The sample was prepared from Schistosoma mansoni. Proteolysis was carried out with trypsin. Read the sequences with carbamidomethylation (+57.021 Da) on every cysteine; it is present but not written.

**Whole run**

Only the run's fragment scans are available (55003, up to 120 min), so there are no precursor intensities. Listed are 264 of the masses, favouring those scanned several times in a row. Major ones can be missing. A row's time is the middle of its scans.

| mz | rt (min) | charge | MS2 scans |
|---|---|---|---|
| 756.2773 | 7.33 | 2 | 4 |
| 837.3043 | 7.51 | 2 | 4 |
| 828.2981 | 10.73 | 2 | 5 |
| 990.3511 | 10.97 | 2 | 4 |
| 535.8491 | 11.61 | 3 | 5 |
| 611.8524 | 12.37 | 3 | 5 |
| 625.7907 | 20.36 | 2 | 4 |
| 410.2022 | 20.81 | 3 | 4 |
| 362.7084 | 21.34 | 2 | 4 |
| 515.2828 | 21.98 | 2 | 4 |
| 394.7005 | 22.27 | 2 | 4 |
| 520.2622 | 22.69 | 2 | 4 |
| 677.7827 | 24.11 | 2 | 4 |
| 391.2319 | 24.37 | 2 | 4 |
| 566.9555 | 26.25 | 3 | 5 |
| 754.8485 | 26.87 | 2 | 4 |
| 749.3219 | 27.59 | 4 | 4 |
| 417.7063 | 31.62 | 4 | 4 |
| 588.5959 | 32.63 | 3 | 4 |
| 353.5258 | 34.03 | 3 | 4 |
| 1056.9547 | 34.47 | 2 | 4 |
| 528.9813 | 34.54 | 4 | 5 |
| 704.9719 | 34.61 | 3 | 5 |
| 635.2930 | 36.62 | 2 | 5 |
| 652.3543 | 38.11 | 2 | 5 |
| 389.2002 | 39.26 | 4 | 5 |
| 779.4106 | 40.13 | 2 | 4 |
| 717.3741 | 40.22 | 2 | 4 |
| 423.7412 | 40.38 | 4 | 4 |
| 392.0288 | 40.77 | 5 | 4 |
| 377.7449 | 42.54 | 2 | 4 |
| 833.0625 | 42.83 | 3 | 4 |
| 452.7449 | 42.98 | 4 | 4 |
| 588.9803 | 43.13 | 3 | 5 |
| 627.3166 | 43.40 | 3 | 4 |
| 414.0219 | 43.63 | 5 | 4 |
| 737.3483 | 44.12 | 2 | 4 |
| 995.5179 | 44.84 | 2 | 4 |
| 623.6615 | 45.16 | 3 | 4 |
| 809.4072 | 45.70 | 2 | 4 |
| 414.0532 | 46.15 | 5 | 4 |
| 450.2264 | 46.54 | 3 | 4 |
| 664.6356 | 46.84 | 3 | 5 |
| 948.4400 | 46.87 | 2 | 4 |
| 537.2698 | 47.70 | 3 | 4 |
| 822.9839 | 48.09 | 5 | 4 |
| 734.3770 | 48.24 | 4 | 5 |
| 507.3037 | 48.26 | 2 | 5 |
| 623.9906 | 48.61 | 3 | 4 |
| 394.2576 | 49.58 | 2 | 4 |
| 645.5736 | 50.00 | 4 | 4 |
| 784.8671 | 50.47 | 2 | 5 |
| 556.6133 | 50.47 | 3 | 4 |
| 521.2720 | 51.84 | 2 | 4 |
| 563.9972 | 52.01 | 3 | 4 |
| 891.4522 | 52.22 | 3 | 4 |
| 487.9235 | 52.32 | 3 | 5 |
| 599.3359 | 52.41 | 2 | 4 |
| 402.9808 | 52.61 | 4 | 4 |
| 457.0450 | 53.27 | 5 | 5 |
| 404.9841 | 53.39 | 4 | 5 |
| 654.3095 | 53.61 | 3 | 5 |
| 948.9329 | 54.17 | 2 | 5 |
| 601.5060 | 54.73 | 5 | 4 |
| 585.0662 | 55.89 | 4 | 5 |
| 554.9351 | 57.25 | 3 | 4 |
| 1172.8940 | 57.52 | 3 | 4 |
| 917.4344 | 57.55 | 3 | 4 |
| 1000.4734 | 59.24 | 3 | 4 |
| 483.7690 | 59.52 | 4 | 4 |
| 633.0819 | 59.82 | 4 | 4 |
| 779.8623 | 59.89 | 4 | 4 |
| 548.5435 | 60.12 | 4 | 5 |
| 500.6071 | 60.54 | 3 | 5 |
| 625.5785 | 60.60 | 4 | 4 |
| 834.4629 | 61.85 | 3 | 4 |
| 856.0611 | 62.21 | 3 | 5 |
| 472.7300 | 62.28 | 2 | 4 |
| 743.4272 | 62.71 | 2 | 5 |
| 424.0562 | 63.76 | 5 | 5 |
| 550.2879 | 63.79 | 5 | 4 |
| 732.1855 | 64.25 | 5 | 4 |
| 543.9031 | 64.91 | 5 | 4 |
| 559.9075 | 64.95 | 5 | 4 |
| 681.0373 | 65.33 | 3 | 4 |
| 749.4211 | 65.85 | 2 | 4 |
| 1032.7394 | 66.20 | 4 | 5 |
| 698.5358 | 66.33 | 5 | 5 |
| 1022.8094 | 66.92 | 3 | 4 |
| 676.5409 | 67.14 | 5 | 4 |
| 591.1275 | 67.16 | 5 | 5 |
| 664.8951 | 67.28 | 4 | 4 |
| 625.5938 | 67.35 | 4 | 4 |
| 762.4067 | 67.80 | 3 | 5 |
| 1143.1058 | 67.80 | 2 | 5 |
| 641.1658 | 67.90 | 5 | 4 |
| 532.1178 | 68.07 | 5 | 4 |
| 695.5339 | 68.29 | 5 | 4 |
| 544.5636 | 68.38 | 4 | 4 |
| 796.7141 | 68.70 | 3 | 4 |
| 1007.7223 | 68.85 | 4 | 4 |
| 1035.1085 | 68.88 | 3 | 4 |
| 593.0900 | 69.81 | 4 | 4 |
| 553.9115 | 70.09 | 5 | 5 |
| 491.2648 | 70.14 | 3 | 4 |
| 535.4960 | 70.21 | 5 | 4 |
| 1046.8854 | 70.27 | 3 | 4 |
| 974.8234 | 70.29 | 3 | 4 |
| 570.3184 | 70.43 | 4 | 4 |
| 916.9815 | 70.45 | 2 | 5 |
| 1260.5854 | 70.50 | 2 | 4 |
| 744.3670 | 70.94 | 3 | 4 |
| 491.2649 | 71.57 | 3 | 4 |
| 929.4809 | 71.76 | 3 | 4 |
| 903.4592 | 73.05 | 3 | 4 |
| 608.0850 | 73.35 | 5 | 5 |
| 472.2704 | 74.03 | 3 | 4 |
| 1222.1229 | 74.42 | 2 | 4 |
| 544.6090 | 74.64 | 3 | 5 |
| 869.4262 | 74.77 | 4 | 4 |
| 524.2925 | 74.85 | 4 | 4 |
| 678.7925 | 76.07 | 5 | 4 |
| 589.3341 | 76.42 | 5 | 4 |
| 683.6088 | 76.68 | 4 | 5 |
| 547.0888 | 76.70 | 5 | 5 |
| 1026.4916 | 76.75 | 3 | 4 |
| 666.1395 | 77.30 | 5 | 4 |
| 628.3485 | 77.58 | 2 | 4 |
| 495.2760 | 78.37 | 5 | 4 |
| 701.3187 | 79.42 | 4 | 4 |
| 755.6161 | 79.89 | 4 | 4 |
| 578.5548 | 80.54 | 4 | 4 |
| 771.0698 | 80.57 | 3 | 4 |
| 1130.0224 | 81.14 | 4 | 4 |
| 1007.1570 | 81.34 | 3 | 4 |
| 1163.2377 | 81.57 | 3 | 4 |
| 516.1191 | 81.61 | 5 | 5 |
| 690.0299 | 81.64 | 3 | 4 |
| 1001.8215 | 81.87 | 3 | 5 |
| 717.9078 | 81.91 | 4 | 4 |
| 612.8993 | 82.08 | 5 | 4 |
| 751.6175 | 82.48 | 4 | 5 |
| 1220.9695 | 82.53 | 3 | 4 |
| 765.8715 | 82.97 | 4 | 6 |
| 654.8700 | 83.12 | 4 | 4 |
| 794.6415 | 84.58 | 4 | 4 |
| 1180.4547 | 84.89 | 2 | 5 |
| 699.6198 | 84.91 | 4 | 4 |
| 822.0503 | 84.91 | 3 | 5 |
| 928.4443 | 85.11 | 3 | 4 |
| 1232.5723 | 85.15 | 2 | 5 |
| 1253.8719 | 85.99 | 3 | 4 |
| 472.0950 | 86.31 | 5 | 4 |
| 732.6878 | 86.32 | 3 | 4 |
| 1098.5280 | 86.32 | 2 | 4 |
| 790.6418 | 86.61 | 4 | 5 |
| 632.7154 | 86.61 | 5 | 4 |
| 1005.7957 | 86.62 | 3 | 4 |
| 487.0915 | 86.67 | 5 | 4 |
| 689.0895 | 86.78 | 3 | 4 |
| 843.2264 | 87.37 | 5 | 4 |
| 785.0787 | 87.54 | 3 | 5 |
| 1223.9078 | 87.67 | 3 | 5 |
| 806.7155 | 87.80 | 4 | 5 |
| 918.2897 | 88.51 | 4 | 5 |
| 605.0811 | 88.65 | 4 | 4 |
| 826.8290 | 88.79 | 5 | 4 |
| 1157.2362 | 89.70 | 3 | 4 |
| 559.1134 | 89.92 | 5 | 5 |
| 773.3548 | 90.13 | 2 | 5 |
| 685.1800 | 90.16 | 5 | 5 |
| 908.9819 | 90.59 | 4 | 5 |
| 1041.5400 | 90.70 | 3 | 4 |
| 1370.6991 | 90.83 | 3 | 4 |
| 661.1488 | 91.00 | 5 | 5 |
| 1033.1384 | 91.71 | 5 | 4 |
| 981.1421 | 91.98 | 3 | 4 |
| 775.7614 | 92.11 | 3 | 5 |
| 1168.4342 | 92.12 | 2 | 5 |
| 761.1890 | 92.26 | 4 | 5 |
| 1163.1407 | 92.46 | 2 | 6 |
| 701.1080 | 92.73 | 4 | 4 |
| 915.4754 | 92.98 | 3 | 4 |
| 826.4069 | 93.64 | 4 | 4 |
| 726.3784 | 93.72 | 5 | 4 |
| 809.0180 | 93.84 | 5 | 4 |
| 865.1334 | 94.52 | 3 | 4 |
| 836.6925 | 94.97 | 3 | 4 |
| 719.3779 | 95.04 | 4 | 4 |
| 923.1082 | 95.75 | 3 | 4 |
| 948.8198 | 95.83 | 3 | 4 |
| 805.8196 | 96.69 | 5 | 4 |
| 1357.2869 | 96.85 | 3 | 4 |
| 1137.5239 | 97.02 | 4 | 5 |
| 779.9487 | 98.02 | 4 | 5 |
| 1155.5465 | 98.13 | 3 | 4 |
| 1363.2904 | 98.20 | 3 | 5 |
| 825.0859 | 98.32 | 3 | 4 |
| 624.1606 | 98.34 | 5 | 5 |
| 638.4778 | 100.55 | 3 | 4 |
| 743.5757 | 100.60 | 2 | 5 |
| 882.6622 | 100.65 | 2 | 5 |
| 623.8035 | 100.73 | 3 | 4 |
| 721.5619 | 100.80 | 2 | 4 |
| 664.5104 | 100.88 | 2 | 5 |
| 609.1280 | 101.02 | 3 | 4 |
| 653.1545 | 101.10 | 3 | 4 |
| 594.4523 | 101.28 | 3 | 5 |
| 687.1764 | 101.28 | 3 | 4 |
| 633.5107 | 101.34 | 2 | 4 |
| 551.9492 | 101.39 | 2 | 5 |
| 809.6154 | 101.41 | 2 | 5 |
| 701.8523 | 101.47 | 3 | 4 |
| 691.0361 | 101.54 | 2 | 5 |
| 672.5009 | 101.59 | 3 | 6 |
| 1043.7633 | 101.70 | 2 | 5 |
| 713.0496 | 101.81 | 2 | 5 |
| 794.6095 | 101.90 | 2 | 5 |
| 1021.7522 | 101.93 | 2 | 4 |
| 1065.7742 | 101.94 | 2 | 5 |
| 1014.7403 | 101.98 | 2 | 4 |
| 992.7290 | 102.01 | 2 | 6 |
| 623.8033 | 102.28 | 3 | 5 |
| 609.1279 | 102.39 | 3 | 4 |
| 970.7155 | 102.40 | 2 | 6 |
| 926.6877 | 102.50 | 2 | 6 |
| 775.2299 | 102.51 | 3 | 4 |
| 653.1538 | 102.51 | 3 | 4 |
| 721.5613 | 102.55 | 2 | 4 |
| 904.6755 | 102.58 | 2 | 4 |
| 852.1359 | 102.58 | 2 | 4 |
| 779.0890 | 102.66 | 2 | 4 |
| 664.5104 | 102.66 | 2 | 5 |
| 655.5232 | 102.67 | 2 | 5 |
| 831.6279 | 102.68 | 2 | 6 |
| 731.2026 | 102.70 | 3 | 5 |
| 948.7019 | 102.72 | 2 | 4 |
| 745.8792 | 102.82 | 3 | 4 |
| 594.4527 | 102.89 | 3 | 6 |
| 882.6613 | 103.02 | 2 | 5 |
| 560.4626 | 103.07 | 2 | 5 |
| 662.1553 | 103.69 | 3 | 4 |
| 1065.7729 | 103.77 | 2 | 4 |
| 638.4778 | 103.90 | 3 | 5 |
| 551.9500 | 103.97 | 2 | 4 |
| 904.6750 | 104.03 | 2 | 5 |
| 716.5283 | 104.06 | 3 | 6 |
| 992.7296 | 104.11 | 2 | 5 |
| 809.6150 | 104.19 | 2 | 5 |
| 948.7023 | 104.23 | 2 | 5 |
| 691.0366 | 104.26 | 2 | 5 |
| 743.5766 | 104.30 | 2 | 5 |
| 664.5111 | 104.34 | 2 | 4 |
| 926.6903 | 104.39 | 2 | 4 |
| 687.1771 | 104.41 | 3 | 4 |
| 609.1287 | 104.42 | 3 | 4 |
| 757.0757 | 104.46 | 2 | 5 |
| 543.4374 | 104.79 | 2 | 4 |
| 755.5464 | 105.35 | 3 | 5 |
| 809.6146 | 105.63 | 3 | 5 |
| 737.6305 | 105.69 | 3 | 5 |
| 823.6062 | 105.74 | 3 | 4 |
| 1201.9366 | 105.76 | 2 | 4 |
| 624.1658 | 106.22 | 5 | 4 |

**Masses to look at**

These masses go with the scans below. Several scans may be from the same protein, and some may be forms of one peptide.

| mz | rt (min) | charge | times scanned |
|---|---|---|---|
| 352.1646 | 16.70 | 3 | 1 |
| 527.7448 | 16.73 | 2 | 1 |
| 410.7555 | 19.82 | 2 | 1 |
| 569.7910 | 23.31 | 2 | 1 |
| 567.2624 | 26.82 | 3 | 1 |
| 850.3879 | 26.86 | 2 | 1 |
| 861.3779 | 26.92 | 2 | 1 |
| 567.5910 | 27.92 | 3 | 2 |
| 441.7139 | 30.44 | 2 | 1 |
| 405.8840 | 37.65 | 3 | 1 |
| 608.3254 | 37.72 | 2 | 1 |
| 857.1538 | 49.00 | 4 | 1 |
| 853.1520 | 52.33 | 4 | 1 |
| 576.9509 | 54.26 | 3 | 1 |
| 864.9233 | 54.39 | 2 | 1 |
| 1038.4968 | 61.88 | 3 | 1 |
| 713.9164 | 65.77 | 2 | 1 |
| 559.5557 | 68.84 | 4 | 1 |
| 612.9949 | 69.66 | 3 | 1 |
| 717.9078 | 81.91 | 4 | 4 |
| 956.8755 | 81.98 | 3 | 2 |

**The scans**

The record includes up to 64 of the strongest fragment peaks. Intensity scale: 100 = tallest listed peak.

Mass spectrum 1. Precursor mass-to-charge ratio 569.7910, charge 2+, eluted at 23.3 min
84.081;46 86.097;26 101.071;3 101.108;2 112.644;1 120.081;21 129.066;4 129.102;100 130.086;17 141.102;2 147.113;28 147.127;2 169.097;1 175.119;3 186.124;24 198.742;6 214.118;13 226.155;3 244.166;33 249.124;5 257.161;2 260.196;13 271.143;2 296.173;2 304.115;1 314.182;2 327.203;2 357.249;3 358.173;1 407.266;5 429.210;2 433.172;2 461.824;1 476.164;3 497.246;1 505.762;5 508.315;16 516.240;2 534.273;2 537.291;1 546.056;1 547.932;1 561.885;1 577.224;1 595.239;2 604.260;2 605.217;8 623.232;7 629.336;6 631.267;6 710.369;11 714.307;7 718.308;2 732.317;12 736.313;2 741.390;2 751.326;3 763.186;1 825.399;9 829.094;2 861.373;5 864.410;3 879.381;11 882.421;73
Top candidate: AGKGDSDTFIK
Estimated probability: 99%
Other possibilities: nothing close
Ions assigned: 84.081 imm(K-NH3), 86.097 imm(L/I), 101.071 a2, 101.108 imm(K), 120.081 imm(F), 129.066 b2, 129.102 y1-H2O, 130.086 y1-NH3, 147.113 y1, 186.124 internal GK, 249.124 internal TF, 257.161 b3, 260.196 y2, 296.173 b4-H2O, 304.115 internal SDT, 314.182 b4, 358.173 internal GKGD, 407.266 y3, 429.210 b5, 497.246 y9-NH3++, 505.762 y9++, 508.315 y4, 516.240 b6, 534.273 y10++, 631.267 b7, 710.369 y6, 714.307 b8-H2O, 732.317 b8, 825.399 y7, 861.373 b9-H2O, 864.410 y8-H2O, 879.381 b9, 882.421 y8

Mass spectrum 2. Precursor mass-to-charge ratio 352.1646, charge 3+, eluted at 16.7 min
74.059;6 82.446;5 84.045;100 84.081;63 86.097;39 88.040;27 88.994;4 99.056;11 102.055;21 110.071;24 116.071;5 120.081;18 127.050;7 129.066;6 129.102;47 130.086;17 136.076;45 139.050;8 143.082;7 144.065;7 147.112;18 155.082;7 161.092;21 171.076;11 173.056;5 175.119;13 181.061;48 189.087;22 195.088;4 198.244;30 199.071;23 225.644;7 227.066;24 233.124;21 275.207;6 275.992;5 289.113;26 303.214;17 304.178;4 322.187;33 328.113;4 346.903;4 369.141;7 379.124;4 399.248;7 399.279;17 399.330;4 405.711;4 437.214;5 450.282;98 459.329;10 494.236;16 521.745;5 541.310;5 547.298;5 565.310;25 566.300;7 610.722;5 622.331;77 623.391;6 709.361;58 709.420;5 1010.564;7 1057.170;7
Top candidate: EDTSGDFRK
Estimated probability: 99%
Other possibilities: nothing close
Ions assigned: 74.059 y1++, 84.045 imm(E-H2O), 84.081 imm(K-NH3), 88.040 imm(D), 102.055 a1, 120.081 imm(F), 129.102 y1-H2O, 130.086 y1-NH3, 147.112 y1, 225.644 y3++, 227.066 b2-H2O, 303.214 y2, 328.113 b3-H2O, 405.711 y7++, 450.282 y3, 547.298 y4-H2O, 565.310 y4, 622.331 y5, 709.361 y6

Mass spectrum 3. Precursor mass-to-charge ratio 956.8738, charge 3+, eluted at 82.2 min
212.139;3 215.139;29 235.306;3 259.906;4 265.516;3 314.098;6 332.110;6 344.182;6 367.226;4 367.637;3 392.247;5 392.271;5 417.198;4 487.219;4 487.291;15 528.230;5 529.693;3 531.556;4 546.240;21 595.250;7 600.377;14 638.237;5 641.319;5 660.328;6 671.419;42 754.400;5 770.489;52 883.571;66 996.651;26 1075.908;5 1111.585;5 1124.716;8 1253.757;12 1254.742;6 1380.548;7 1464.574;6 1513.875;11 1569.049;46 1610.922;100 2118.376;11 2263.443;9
Top candidate: TLESDIIKETKPPYEQLLVALLQAR
Estimated probability: 99%
Other possibilities: nothing close
Ions assigned: 215.139 b2, 314.098 internal ESD-H2O, 332.110 internal ESD, 344.182 b3, 487.219 internal PPYE, 487.291 internal KETK, 528.230 b5-H2O, 546.240 b5, 600.377 y5, 641.319 b6-H2O, 671.419 y6, 754.400 b7-H2O, 770.489 y7, 883.571 y8, 996.651 y9, 1124.716 y10, 1253.757 y11, 1513.875 y13, 1610.922 y14

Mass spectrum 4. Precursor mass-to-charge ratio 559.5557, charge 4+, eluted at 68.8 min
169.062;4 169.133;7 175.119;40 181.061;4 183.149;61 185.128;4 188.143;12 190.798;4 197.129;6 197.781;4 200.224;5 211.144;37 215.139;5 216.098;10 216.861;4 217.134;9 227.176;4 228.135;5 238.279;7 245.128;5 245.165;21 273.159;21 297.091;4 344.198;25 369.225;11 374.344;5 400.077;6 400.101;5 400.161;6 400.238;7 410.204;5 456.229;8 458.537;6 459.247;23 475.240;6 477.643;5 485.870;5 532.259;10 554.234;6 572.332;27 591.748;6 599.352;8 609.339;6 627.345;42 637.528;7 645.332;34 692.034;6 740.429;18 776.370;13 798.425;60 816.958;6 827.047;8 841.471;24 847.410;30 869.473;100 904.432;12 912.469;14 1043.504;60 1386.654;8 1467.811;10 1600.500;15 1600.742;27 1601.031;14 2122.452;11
Top candidate: ELREVIELPLMNPELFHR
Estimated probability: 99%
Other possibilities: nothing close
Ions assigned: 175.119 y1, 183.149 internal LP-CO, 211.144 internal LP, 215.139 a2, 456.229 internal PLMN, 459.247 y3, 572.332 y4, 599.352 a5, 609.339 b5-H2O, 627.345 b5, 740.429 b6, 798.425 y6, 869.473 b7, 912.469 y7, 1043.504 y8

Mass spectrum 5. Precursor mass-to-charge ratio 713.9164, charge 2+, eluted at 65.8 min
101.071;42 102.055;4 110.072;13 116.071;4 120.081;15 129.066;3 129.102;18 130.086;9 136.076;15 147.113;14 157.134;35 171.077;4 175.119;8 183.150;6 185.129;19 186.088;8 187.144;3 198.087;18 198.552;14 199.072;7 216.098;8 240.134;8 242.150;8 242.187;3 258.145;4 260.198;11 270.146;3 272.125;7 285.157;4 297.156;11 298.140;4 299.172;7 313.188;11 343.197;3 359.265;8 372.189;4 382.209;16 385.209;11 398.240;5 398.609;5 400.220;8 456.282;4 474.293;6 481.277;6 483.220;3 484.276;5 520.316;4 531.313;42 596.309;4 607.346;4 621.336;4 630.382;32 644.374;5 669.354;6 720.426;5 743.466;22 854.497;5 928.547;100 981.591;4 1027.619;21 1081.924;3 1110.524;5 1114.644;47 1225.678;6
Top candidate: ALQSVGQIVGDVLK
Estimated probability: 99%
Other possibilities: nothing close
Ions assigned: 101.071 imm(Q), 129.102 y1-H2O, 130.086 y1-NH3, 147.113 y1, 157.134 a2, 185.129 b2, 186.088 internal GQ, 198.087 internal QS-H2O, 216.098 internal QS, 242.150 internal LQ, 242.187 y2-H2O, 260.198 y2, 272.125 internal VGD, 285.157 internal VGQ, 299.172 internal GQI, 313.188 b3, 359.265 y3, 372.189 internal QSVG, 382.209 b4-H2O, 385.209 internal IVGD, 398.240 internal VGQI, 400.220 b4, 456.282 y4-H2O, 474.293 y4, 481.277 b5-H2O, 531.313 y5, 630.382 y6, 743.466 y7, 854.497 y8-NH3, 928.547 y9, 1027.619 y10, 1114.644 y11, 1225.678 y12-NH3

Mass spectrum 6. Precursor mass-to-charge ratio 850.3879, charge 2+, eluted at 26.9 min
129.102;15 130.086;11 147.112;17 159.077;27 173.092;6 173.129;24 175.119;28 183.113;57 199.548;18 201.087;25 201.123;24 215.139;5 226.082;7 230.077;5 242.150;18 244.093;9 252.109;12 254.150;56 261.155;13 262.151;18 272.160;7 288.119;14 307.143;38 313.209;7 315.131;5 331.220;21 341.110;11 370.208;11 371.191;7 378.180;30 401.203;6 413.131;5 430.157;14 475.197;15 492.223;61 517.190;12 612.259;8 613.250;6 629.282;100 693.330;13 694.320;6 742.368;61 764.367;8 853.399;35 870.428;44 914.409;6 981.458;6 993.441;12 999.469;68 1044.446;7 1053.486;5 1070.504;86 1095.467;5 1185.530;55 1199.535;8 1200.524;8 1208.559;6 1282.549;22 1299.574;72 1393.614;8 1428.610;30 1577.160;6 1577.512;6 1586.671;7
Top candidate: ISAENDAEQLHNACK
Estimated probability: 99%
Other possibilities: nothing close
Ions assigned: 129.102 y1-H2O, 130.086 y1-NH3, 147.112 y1, 159.077 internal SA, 173.092 internal AE-CO, 173.129 a2, 183.113 b2-H2O, 201.087 internal AE, 201.123 b2, 226.082 internal EN-H2O, 230.077 internal ND, 242.150 internal QL, 244.093 internal EN, 252.109 internal HN, 254.150 b3-H2O, 272.160 b3, 288.119 internal SAE, 307.143 y2, 315.131 internal AEN, 371.191 internal EQL, 378.180 y3, 401.203 b4, 430.157 internal AEND, 475.197 y4-NH3, 492.223 y4, 612.259 b6-H2O, 613.250 b6-NH3, 629.282 y5, 742.368 y6, 853.399 y7-NH3, 870.428 y7, 981.458 y8-H2O, 999.469 y8, 1053.486 b10-H2O, 1070.504 y9, 1185.530 y10, 1208.559 b11, 1282.549 y11-NH3, 1299.574 y11, 1428.610 y12, 1586.671 y14

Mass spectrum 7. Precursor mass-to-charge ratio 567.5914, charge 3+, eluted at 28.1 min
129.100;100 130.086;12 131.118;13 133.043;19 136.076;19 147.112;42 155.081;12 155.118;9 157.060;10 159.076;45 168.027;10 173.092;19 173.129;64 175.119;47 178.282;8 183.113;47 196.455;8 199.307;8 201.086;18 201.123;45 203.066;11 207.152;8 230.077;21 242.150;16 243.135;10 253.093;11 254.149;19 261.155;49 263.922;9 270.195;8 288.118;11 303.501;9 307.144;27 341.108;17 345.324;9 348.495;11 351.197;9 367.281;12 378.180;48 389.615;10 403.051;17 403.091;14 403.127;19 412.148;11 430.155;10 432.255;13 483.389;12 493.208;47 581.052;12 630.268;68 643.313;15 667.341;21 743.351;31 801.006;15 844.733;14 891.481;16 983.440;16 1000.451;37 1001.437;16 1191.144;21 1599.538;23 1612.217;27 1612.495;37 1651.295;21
Against scan 6, the neutral mass is about 0.99 Da heavier. Shared peaks include that scan's b2, y1, y2 and y3. Shifted by that mass: that scan's y4 to 493.208, y6 to 743.351, y8 to 1000.451.
Top candidate: ISAENDAEQLHN(deam)ACK
Estimated probability: 99%
Other possibilities: nothing close
Ions assigned: 130.086 y1-NH3, 133.043 imm(C(cam)), 147.112 y1, 173.129 a2, 183.113 b2-H2O, 201.123 b2, 254.149 b3-H2O, 288.118 internal SAE, 307.144 y2, 378.180 y3, 430.155 internal AEND, 493.208 y4, 630.268 b6, 743.351 y6, 1000.451 y8

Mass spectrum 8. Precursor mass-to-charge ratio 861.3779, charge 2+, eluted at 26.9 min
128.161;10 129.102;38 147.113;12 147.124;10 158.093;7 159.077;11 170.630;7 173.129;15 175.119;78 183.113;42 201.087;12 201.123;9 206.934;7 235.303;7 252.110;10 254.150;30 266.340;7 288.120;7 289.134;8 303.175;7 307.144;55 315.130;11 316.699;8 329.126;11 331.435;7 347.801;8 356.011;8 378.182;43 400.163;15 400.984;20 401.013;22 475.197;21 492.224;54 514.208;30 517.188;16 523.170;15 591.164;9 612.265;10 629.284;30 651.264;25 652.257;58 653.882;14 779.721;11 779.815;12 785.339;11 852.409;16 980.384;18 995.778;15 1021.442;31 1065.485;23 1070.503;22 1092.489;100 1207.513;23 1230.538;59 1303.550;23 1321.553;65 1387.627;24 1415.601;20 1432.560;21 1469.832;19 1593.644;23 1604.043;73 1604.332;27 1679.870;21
Compared with scan 6, this peptide measures about 21.98 Da heavier. The peaks in common include scan 6's b2, y1, y2, y3, y4 and y5. Moved by the same mass: scan 6's b11 to 1230.538, y8 to 1021.442, y9 to 1092.489, y10 to 1207.513, y11 to 1321.553.
Top candidate: ISAENDAEQLHNACK with a sodium ion in place of a proton (+21.982 Da) (unlocalised)
Estimated probability: 90%
Other possibilities: nothing close
Ions assigned: 129.102 y1-H2O, 147.113 y1, 159.077 internal SA, 173.129 a2, 183.113 b2-H2O, 201.087 internal AE, 201.123 b2, 252.110 internal HN, 254.150 b3-H2O, 288.120 internal SAE, 289.134 y2-H2O, 307.144 y2, 315.130 internal AEN, 378.182 y3, 475.197 y4-NH3, 492.224 y4, 612.265 b6-H2O, 629.284 y5, 779.815 b14-NH3++, 1021.442 y8, 1092.489 y9, 1207.513 y10, 1230.538 b11, 1303.550 y11-H2O, 1321.553 y11

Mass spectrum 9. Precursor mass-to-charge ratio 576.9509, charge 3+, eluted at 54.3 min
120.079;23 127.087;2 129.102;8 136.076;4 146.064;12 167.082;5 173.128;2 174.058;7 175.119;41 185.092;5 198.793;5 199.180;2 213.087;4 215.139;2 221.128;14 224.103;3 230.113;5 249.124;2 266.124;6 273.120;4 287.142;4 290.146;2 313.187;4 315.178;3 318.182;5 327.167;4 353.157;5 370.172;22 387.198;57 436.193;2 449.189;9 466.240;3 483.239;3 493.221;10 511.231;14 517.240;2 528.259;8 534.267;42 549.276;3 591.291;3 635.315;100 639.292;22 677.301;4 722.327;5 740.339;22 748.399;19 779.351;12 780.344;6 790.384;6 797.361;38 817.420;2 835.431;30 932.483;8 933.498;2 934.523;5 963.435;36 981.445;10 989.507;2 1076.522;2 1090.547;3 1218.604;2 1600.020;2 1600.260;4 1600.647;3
Top candidate: (ac)-MISHQTGPSITFPDR
Estimated probability: 99%
Other possibilities: nothing close
Ions assigned: 120.079 imm(F), 146.064 a1, 167.082 internal PS-H2O, 174.058 b1, 175.119 y1, 185.092 internal PS, 213.087 internal PD, 215.139 internal IT, 221.128 internal TF-CO, 230.113 internal QT, 249.124 internal TF, 266.124 internal HQ, 273.120 y2-NH3, 287.142 b2, 290.146 y2, 353.157 internal SHQ, 370.172 y3-NH3, 387.198 y3, 466.240 internal ISHQ, 483.239 a4, 493.221 b4-H2O, 511.231 b4, 517.240 y4-NH3, 534.267 y4, 635.315 y5, 639.292 b5, 722.327 b6-H2O, 740.339 b6, 748.399 y6, 779.351 b7-H2O, 797.361 b7, 817.420 y7-H2O, 835.431 y7, 932.483 y8, 963.435 b9-H2O, 981.445 b9, 989.507 y9, 1076.522 b10-H2O, 1090.547 y10, 1218.604 y11

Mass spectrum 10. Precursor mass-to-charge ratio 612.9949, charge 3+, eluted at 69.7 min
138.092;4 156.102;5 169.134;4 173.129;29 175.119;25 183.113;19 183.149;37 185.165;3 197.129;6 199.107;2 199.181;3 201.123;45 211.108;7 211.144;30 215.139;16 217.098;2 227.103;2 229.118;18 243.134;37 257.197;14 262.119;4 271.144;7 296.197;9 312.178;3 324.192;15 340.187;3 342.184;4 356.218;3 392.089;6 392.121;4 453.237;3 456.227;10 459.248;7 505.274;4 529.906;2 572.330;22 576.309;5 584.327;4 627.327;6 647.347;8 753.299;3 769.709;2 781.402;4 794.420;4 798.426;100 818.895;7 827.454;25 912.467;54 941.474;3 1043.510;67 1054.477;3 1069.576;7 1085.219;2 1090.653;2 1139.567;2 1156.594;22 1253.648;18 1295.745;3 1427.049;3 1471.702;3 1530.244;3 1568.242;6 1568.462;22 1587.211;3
Compared with scan 4, the neutral mass is about 398.23 Da lighter. Recurring here: scan 4's y1, y3, y4, y6, y7 and y8. Shifted by that mass: that scan's b5 to 229.118 (b2 here).
Top candidate: EVIELPLMNPELFHR
Estimated probability: 99%
Other possibilities: nothing close
Ions assigned: 175.119 y1, 183.149 internal LP-CO, 199.107 internal PE-CO, 201.123 a2, 211.108 b2-H2O, 211.144 internal LP, 215.139 internal IE-CO, 227.103 internal PE, 229.118 b2, 243.134 internal IE, 312.178 y2, 324.192 b3-H2O, 340.187 internal ELP, 342.184 y5-H2O++, 356.218 internal IEL, 453.237 b4-H2O, 456.227 internal PLMN, 459.248 y3, 572.330 y4, 584.327 b5, 627.327 y10++, 781.402 y6-NH3, 798.426 y6, 912.467 y7, 1043.510 y8, 1139.567 y9-NH3, 1156.594 y9, 1253.648 y10

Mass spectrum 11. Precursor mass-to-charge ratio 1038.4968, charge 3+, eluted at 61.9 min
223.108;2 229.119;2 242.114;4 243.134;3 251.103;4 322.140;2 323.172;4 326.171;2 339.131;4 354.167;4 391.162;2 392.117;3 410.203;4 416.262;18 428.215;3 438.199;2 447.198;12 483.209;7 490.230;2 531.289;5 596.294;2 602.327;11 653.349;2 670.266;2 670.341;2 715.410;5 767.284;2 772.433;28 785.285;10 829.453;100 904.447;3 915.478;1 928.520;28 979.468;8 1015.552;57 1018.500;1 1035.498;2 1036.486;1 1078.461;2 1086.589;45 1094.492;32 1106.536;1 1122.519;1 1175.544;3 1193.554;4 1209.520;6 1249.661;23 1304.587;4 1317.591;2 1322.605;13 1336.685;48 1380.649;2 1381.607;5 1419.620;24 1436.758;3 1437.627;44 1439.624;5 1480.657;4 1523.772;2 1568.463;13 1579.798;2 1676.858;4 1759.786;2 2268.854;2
Top candidate: EVDPLVHNMSAEDPGSVSYASVGGLADQIR
Estimated probability: 99%
Other possibilities: nothing close
Ions assigned: 223.108 internal SY-CO, 229.119 b2, 242.114 internal PGS, 251.103 internal SY, 322.140 internal SYA, 326.171 internal DPL, 416.262 y3, 428.215 internal LADQ, 531.289 y4, 602.327 y5, 653.349 b6, 715.410 y6, 772.433 y7, 829.453 y8, 904.447 b8, 928.520 y9, 1015.552 y10, 1035.498 b9, 1086.589 y11, 1122.519 b10, 1175.544 b11-H2O, 1193.554 b11, 1249.661 y12, 1304.587 b12-H2O, 1322.605 b12, 1336.685 y13, 1419.620 b13-H2O, 1437.627 b13, 1579.798 y16, 1676.858 y17, 1759.786 b17-H2O

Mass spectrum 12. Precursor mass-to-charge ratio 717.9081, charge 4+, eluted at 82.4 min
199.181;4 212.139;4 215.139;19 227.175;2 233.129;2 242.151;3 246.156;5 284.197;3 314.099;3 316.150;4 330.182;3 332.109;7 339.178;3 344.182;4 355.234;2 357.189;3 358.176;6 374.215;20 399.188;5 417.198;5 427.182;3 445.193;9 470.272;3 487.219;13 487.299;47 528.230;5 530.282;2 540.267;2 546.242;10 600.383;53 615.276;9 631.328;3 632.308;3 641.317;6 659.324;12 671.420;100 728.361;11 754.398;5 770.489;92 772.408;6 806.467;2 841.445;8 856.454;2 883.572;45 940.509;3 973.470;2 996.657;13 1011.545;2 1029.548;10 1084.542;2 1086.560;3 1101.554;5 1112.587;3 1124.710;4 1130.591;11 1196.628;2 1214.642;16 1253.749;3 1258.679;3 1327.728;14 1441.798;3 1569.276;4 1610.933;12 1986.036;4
The same neutral mass as scan 3, in a different charge state and at about the same time. Recurring here: that scan's y5, y6, y7, y8, y9, y10, y11 and y14.
Top candidate: TLESDIIKETKPPYEQLLVALLQAR
Estimated probability: 99%
Other possibilities: nothing close
Ions assigned: 199.181 internal II-CO, 215.139 b2, 227.175 internal II, 242.151 internal QL, 246.156 y2, 284.197 internal LVA, 314.099 internal ESD-H2O, 316.150 internal SDI, 332.109 internal ESD, 344.182 b3, 355.234 internal QLL, 357.189 y3-NH3, 358.176 internal PPY, 374.215 y3, 445.193 internal LESD, 470.272 y4-NH3, 487.219 internal PPYE, 487.299 y4, 528.230 b5-H2O, 546.242 b5, 600.383 y5, 615.276 internal PPYEQ, 631.328 a6, 641.317 b6-H2O, 659.324 b6, 671.420 y6, 728.361 internal PPYEQL, 754.398 b7-H2O, 770.489 y7, 772.408 b7, 883.572 y8, 996.657 y9, 1011.545 b9-H2O, 1029.548 b9, 1112.587 b10-H2O, 1124.710 y10, 1130.591 b10, 1253.749 y11, 1258.679 b11, 1610.933 y14, 1986.036 b17

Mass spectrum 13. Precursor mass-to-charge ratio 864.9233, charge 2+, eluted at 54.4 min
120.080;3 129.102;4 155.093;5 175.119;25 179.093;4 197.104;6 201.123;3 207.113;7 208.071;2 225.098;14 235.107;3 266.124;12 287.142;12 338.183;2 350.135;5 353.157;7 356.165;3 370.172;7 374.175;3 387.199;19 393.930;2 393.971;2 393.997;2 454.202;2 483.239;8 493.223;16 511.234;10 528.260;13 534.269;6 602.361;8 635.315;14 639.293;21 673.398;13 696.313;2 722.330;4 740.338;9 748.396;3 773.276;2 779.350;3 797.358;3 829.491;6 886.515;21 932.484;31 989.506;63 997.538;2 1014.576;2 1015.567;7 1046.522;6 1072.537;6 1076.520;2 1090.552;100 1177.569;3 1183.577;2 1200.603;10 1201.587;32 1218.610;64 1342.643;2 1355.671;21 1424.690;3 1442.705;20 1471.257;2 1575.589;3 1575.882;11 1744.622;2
The same neutral mass as scan 9, at another charge and at about the same time. The peaks in common include that scan's y3, y4, y5, y6, y8, y9, y10 and y11.
Top candidate: (ac)-MISHQTGPSITFPDR
Estimated probability: 99%
Other possibilities: nothing close
Ions assigned: 120.080 imm(F), 175.119 y1, 197.104 internal SH-CO, 201.123 internal IS, 225.098 internal SH, 266.124 internal HQ, 287.142 b2, 338.183 internal ISH, 353.157 internal SHQ, 356.165 b3-H2O, 370.172 y3-NH3, 374.175 b3, 387.199 y3, 454.202 internal SHQT, 483.239 a4, 493.223 b4-H2O, 511.234 b4, 534.269 y4, 635.315 y5, 639.293 b5, 722.330 b6-H2O, 740.338 b6, 748.396 y6, 779.350 b7-H2O, 797.358 b7, 932.484 y8, 989.506 y9, 1072.537 y10-H2O, 1076.520 b10-H2O, 1090.552 y10, 1177.569 b11-H2O, 1200.603 y11-H2O, 1201.587 y11-NH3, 1218.610 y11, 1342.643 b12, 1355.671 y12, 1424.690 y13-H2O, 1442.705 y13

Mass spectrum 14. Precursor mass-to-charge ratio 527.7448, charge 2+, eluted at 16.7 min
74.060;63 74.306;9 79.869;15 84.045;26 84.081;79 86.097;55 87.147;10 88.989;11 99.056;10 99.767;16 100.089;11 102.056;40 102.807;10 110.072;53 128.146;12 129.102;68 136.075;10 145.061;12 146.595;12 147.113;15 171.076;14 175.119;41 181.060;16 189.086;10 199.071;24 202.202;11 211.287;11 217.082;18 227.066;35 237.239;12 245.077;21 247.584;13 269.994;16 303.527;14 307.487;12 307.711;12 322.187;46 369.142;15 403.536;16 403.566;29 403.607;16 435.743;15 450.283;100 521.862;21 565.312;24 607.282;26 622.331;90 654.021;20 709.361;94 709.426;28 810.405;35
Same neutral mass as scan 2, in a different charge state and at about the same time. The peaks in common include that scan's y1, y3, y4, y5 and y6.
Top candidate: EDTSGDFRK
Estimated probability: 99%
Other possibilities: nothing close
Ions assigned: 74.060 imm(T), 84.045 imm(E-H2O), 84.081 imm(K-NH3), 102.056 a1, 129.102 y1-H2O, 147.113 y1, 217.082 a2, 227.066 b2-H2O, 245.077 b2, 450.283 y3, 565.312 y4, 622.331 y5, 709.361 y6, 810.405 y7

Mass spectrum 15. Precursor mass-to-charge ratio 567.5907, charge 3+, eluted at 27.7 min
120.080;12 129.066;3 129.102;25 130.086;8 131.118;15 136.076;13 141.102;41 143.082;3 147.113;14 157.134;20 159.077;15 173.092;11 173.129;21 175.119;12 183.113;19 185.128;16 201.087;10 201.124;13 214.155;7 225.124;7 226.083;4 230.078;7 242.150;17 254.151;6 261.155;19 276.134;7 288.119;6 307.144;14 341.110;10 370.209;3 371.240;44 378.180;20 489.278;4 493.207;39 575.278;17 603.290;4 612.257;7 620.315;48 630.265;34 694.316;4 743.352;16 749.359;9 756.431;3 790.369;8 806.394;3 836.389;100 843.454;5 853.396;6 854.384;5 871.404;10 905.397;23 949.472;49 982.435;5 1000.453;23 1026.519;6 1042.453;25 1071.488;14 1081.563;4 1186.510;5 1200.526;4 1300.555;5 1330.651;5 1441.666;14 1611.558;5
Same precursor as scan 7 and at about the same time. Shared peaks include that scan's b2, b6, y1, y2, y3, y4, y6 and y8.
Top candidate: ISAENDAEQLHN(deam)ACK
Estimated probability: 99%
Other possibilities: nothing close
Ions assigned: 129.102 y1-H2O, 130.086 y1-NH3, 147.113 y1, 173.129 a2, 183.113 b2-H2O, 201.124 b2, 254.151 b3-H2O, 288.119 internal SAE, 307.144 y2, 378.180 y3, 493.207 y4, 612.257 b6-H2O, 630.265 b6, 743.352 y6, 854.384 y7-NH3, 871.404 y7, 982.435 y8-H2O, 1000.453 y8, 1071.488 b10, 1186.510 y10, 1300.555 y11

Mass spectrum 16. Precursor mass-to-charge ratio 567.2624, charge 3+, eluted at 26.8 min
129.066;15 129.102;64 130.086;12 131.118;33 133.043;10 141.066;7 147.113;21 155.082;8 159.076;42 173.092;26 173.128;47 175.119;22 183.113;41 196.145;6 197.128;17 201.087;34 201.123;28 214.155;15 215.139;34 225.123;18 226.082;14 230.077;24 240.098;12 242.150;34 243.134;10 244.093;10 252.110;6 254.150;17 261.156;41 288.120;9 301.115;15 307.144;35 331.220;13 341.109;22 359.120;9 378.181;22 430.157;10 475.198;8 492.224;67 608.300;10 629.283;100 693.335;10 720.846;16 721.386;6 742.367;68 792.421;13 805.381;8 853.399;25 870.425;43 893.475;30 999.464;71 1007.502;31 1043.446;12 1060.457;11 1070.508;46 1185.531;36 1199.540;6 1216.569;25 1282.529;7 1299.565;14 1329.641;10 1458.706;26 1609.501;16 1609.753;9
Same neutral mass as scan 6, in a different charge state and at about the same time. Shared peaks include scan 6's y4, y5, y6, y7, y8, y9, y10 and y11.
Top candidate: ISAENDAEQLHNACK
Estimated probability: 99%
Other possibilities: nothing close
Ions assigned: 129.102 y1-H2O, 130.086 y1-NH3, 133.043 imm(C(cam)), 141.066 internal SA-H2O, 147.113 y1, 159.076 internal SA, 173.092 internal AE-CO, 173.128 a2, 183.113 b2-H2O, 201.087 internal AE, 201.123 b2, 214.155 internal QL-CO, 226.082 internal EN-H2O, 230.077 internal ND, 242.150 internal QL, 244.093 internal EN, 252.110 internal HN, 254.150 b3-H2O, 288.120 internal SAE, 301.115 internal NDA, 307.144 y2, 341.109 internal END-H2O, 359.120 internal END, 378.181 y3, 430.157 internal AEND, 475.198 y4-NH3, 492.224 y4, 629.283 y5, 742.367 y6, 853.399 y7-NH3, 870.425 y7, 999.464 y8, 1070.508 y9, 1185.531 y10, 1299.565 y11

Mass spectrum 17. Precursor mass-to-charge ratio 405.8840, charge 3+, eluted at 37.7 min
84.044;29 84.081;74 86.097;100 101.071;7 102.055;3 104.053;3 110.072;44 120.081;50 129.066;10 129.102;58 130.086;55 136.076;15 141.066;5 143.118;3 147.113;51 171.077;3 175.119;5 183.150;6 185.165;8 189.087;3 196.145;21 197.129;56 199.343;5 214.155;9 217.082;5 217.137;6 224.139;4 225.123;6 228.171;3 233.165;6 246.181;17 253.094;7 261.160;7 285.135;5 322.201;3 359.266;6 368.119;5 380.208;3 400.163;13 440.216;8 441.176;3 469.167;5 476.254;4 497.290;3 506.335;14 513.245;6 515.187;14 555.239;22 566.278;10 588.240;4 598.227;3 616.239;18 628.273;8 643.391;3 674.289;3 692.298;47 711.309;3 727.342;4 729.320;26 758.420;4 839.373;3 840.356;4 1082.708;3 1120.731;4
Top candidate: QLTDDHFIVK
Estimated probability: 99%
Other possibilities: nothing close
Ions assigned: 84.044 imm(Q-NH3), 84.081 imm(K-NH3), 86.097 imm(L/I), 101.071 a1, 110.072 imm(H), 120.081 imm(F), 129.102 y1-H2O, 130.086 y1-NH3, 147.113 y1, 189.087 internal TD-CO, 214.155 a2, 217.082 internal TD, 224.139 b2-H2O, 225.123 b2-NH3, 228.171 y2-H2O, 233.165 internal FI-CO, 246.181 y2, 253.094 internal DH, 261.160 internal FI, 285.135 internal HF, 322.201 y5++, 359.266 y3, 368.119 internal DDH, 400.163 internal DHF, 440.216 b4-H2O, 469.167 internal TDDH, 497.290 internal HFIV, 506.335 y4, 513.245 internal DHFI, 515.187 internal DDHF, 555.239 b5-H2O, 643.391 y5, 692.298 b6-H2O, 758.420 y6, 839.373 b7-H2O, 840.356 b7-NH3

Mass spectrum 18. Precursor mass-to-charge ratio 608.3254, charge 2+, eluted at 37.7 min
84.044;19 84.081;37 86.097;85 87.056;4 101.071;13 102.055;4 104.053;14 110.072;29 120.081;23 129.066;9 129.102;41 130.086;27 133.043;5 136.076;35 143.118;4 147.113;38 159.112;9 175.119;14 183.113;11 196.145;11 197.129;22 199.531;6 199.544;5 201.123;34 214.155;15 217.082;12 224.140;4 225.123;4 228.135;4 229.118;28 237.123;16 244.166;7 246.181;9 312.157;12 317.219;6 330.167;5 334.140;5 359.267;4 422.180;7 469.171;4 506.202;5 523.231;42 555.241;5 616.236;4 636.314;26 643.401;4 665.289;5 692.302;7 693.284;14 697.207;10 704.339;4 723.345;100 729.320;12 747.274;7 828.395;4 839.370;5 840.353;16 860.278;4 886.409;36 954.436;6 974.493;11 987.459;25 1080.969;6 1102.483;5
The same neutral mass as scan 17, at another charge and at about the same time. Recurring here: scan 17's y1, y2 and y3.
Top candidate: QLTDDHFIVK
Estimated probability: 90%
Other possibilities: nothing close
Ions assigned: 84.044 imm(Q-NH3), 84.081 imm(K-NH3), 86.097 imm(L/I), 101.071 a1, 110.072 imm(H), 120.081 imm(F), 129.102 y1-H2O, 130.086 y1-NH3, 147.113 y1, 214.155 a2, 224.140 b2-H2O, 225.123 b2-NH3, 246.181 y2, 312.157 internal LTD-H2O, 330.167 internal LTD, 359.267 y3, 469.171 internal TDDH, 555.241 b5-H2O, 692.302 b6-H2O, 693.284 b6-NH3, 839.370 b7-H2O, 840.353 b7-NH3, 974.493 y8

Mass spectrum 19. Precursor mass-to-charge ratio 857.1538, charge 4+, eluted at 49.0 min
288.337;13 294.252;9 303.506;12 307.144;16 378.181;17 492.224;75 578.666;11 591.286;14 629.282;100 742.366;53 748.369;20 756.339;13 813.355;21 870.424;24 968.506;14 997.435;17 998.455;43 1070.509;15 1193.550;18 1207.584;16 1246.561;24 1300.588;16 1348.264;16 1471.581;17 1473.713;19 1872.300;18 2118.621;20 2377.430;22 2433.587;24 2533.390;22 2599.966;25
Compared with scan 16, the neutral mass is about 1725.82 Da heavier. Recurring here: scan 16's y2, y3, y4, y5, y6, y7 and y9.
Top candidate: (ac)-M(ox)ISHQTGPSITFPDRISAENDAEQLHNACK
Estimated probability: 90%
Other possibilities: nothing close
Ions assigned: 307.144 y2, 378.181 y3, 492.224 y4, 591.286 b5-CH4SO, 629.282 y5, 742.366 y6, 756.339 b6, 813.355 b7, 870.424 y7, 997.435 b9, 1070.509 y9, 1193.550 b11-H2O

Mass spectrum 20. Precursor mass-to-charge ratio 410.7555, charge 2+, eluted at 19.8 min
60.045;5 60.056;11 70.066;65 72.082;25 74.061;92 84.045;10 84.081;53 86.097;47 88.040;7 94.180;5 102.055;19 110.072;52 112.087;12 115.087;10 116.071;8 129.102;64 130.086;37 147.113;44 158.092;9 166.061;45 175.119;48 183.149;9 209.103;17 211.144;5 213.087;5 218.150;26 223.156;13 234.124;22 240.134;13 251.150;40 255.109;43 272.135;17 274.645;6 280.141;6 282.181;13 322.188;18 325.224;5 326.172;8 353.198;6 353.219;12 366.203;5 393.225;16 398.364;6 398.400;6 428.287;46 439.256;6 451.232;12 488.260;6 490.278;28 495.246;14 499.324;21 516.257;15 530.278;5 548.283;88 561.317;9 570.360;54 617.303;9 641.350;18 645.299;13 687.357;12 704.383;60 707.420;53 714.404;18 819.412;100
Top candidate: IHAAPIAK
Estimated probability: 99%
Other possibilities: nothing close
Ions assigned: 70.066 imm(P), 84.081 imm(K-NH3), 86.097 imm(L/I), 110.072 imm(H), 129.102 y1-H2O, 130.086 y1-NH3, 147.113 y1, 218.150 y2, 223.156 a2, 240.134 internal AAP, 251.150 b2, 280.141 internal HAA, 282.181 internal API, 322.188 b3, 353.219 internal AAPI, 393.225 b4, 428.287 y4, 490.278 b5, 499.324 y5, 570.360 y6, 707.420 y7

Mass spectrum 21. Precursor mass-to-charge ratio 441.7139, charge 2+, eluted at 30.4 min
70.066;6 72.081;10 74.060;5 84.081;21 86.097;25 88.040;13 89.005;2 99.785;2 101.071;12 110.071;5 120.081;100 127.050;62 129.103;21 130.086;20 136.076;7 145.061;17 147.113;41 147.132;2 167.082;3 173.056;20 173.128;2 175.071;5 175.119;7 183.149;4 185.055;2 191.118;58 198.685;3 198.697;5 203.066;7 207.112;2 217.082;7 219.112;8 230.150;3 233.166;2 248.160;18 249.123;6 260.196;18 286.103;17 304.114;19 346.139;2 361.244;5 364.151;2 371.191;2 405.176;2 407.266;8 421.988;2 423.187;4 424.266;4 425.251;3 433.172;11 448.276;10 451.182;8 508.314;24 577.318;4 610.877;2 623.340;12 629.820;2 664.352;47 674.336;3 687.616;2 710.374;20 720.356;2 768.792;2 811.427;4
Relative to scan 1, this peptide measures about 256.15 Da lighter. Shared peaks include that scan's y1, y2, y3, y4 and y6. Shifted by that mass: that scan's b5 to 173.056 (b2 here).
Top candidate: GDSDTFIK
Estimated probability: 99%
Other possibilities: nothing close
Ions assigned: 74.060 imm(T), 84.081 imm(K-NH3), 86.097 imm(L/I), 88.040 imm(D), 120.081 imm(F), 129.103 y1-H2O, 130.086 y1-NH3, 145.061 a2, 147.113 y1, 173.056 b2, 260.196 y2, 286.103 internal SDT-H2O, 304.114 internal SDT, 346.139 internal DTF-H2O, 364.151 internal DTF, 407.266 y3, 451.182 internal SDTF, 508.314 y4, 623.340 y5, 710.374 y6
Likely also present: AFSESLTK (2+, m/z 441.73): 219.112 b2, 248.160 y2, 361.244 y3, 448.276 y4, 577.318 y5, 664.352 y6

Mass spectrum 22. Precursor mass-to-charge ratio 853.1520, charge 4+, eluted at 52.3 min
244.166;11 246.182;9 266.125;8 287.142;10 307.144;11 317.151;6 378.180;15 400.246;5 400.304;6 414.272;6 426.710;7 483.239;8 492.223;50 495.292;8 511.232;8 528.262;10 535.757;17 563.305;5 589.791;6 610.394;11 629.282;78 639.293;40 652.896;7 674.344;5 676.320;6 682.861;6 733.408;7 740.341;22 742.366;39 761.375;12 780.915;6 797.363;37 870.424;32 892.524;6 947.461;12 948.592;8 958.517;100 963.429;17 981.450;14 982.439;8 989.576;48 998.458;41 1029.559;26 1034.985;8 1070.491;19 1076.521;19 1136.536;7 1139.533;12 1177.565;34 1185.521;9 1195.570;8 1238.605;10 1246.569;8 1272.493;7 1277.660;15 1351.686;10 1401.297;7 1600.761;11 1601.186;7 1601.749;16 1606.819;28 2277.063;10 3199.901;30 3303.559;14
Against scan 19, the neutral mass is about 16.01 Da lighter. Shared peaks include scan 19's y2, y3, y4, y5, y6, y7 and y9. Shifted by that mass: that scan's b6 to 740.341, b7 to 797.363.
Top candidate: (ac)-MISHQTGPSITFPDRISAENDAEQLHNACK
Estimated probability: 99%
Other possibilities: nothing close
Ions assigned: 266.125 internal HQ, 287.142 b2, 307.144 y2, 378.180 y3, 483.239 a4, 492.223 y4, 511.232 b4, 535.757 y9++, 629.282 y5, 639.293 b5, 740.341 b6, 742.366 y6, 797.363 b7, 870.424 y7, 947.461 b17-NH3++, 963.429 b9-H2O, 981.450 b9, 982.439 y8-NH3, 1070.491 y9, 1076.521 b10-H2O, 1177.565 b11-H2O, 1185.521 y10, 1195.570 b11

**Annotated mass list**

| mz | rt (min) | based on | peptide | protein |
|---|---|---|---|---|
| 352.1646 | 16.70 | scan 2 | EDTSGDFRK | Annexin B2 (C3VEV0) |
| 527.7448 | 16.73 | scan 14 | EDTSGDFRK | Annexin B2 (C3VEV0) |
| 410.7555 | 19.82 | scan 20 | IHAAPIAK | Putative 26s protease regulatory subunit S10b (G4VTJ6) |
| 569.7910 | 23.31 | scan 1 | AGKGDSDTFIK | Annexin B2 (C3VEV0) |
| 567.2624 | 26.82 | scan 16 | ISAENDAEQLHNACK | Annexin B2 (C3VEV0) |
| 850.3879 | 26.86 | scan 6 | ISAENDAEQLHNACK | Annexin B2 (C3VEV0) |
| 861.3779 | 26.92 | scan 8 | ISAENDAEQLHNACK, carrying a sodium ion in place of a proton (+21.982 Da) at an undetermined site | Annexin B2 (C3VEV0) |
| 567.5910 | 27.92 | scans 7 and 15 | ISAENDAEQLHN(deam)ACK | Annexin B2 (C3VEV0) |
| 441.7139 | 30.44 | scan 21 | GDSDTFIK | Annexin B2 (C3VEV0) |
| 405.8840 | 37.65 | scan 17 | QLTDDHFIVK | Putative 26s protease regulatory subunit S10b (G4VTJ6) |
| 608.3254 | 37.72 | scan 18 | QLTDDHFIVK | Putative 26s protease regulatory subunit S10b (G4VTJ6) |
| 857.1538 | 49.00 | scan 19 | (ac)-M(ox)ISHQTGPSITFPDRISAENDAEQLHNACK | Annexin B2 (C3VEV0) |
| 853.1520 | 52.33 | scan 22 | (ac)-MISHQTGPSITFPDRISAENDAEQLHNACK | Annexin B2 (C3VEV0) |
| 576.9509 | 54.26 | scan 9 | (ac)-MISHQTGPSITFPDR | Annexin B2 (C3VEV0) |
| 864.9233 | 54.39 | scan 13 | (ac)-MISHQTGPSITFPDR | Annexin B2 (C3VEV0) |
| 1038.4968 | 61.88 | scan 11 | EVDPLVHNMSAEDPGSVSYASVGGLADQIR | Putative 26s protease regulatory subunit S10b (G4VTJ6) |
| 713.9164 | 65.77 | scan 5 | ALQSVGQIVGDVLK | Putative 26s protease regulatory subunit S10b (G4VTJ6) |
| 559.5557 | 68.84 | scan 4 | ELREVIELPLMNPELFHR | Putative 26s protease regulatory subunit S10b (G4VTJ6) |
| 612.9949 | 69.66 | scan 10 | EVIELPLMNPELFHR | Putative 26s protease regulatory subunit S10b (G4VTJ6) |
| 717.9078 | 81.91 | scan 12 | TLESDIIKETKPPYEQLLVALLQAR | Annexin B2 (C3VEV0) |
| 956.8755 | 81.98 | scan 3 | TLESDIIKETKPPYEQLLVALLQAR | Annexin B2 (C3VEV0) |

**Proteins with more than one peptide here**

- Scans 1, 2, 3, 6, 7, 8, 9, 12, 13, 14, 15, 16, 19, 21 and 22: 7 peptides of Annexin B2 (C3VEV0). These scans cover residues 1-30, 142-166, 208-218 and 324-332 of its 340 residues.
- Scans 4, 5, 10, 11, 17, 18 and 20: 6 peptides of Putative 26s protease regulatory subunit S10b (G4VTJ6). These scans cover residues 55-78, 120-167 and 321-328 of its 395 residues.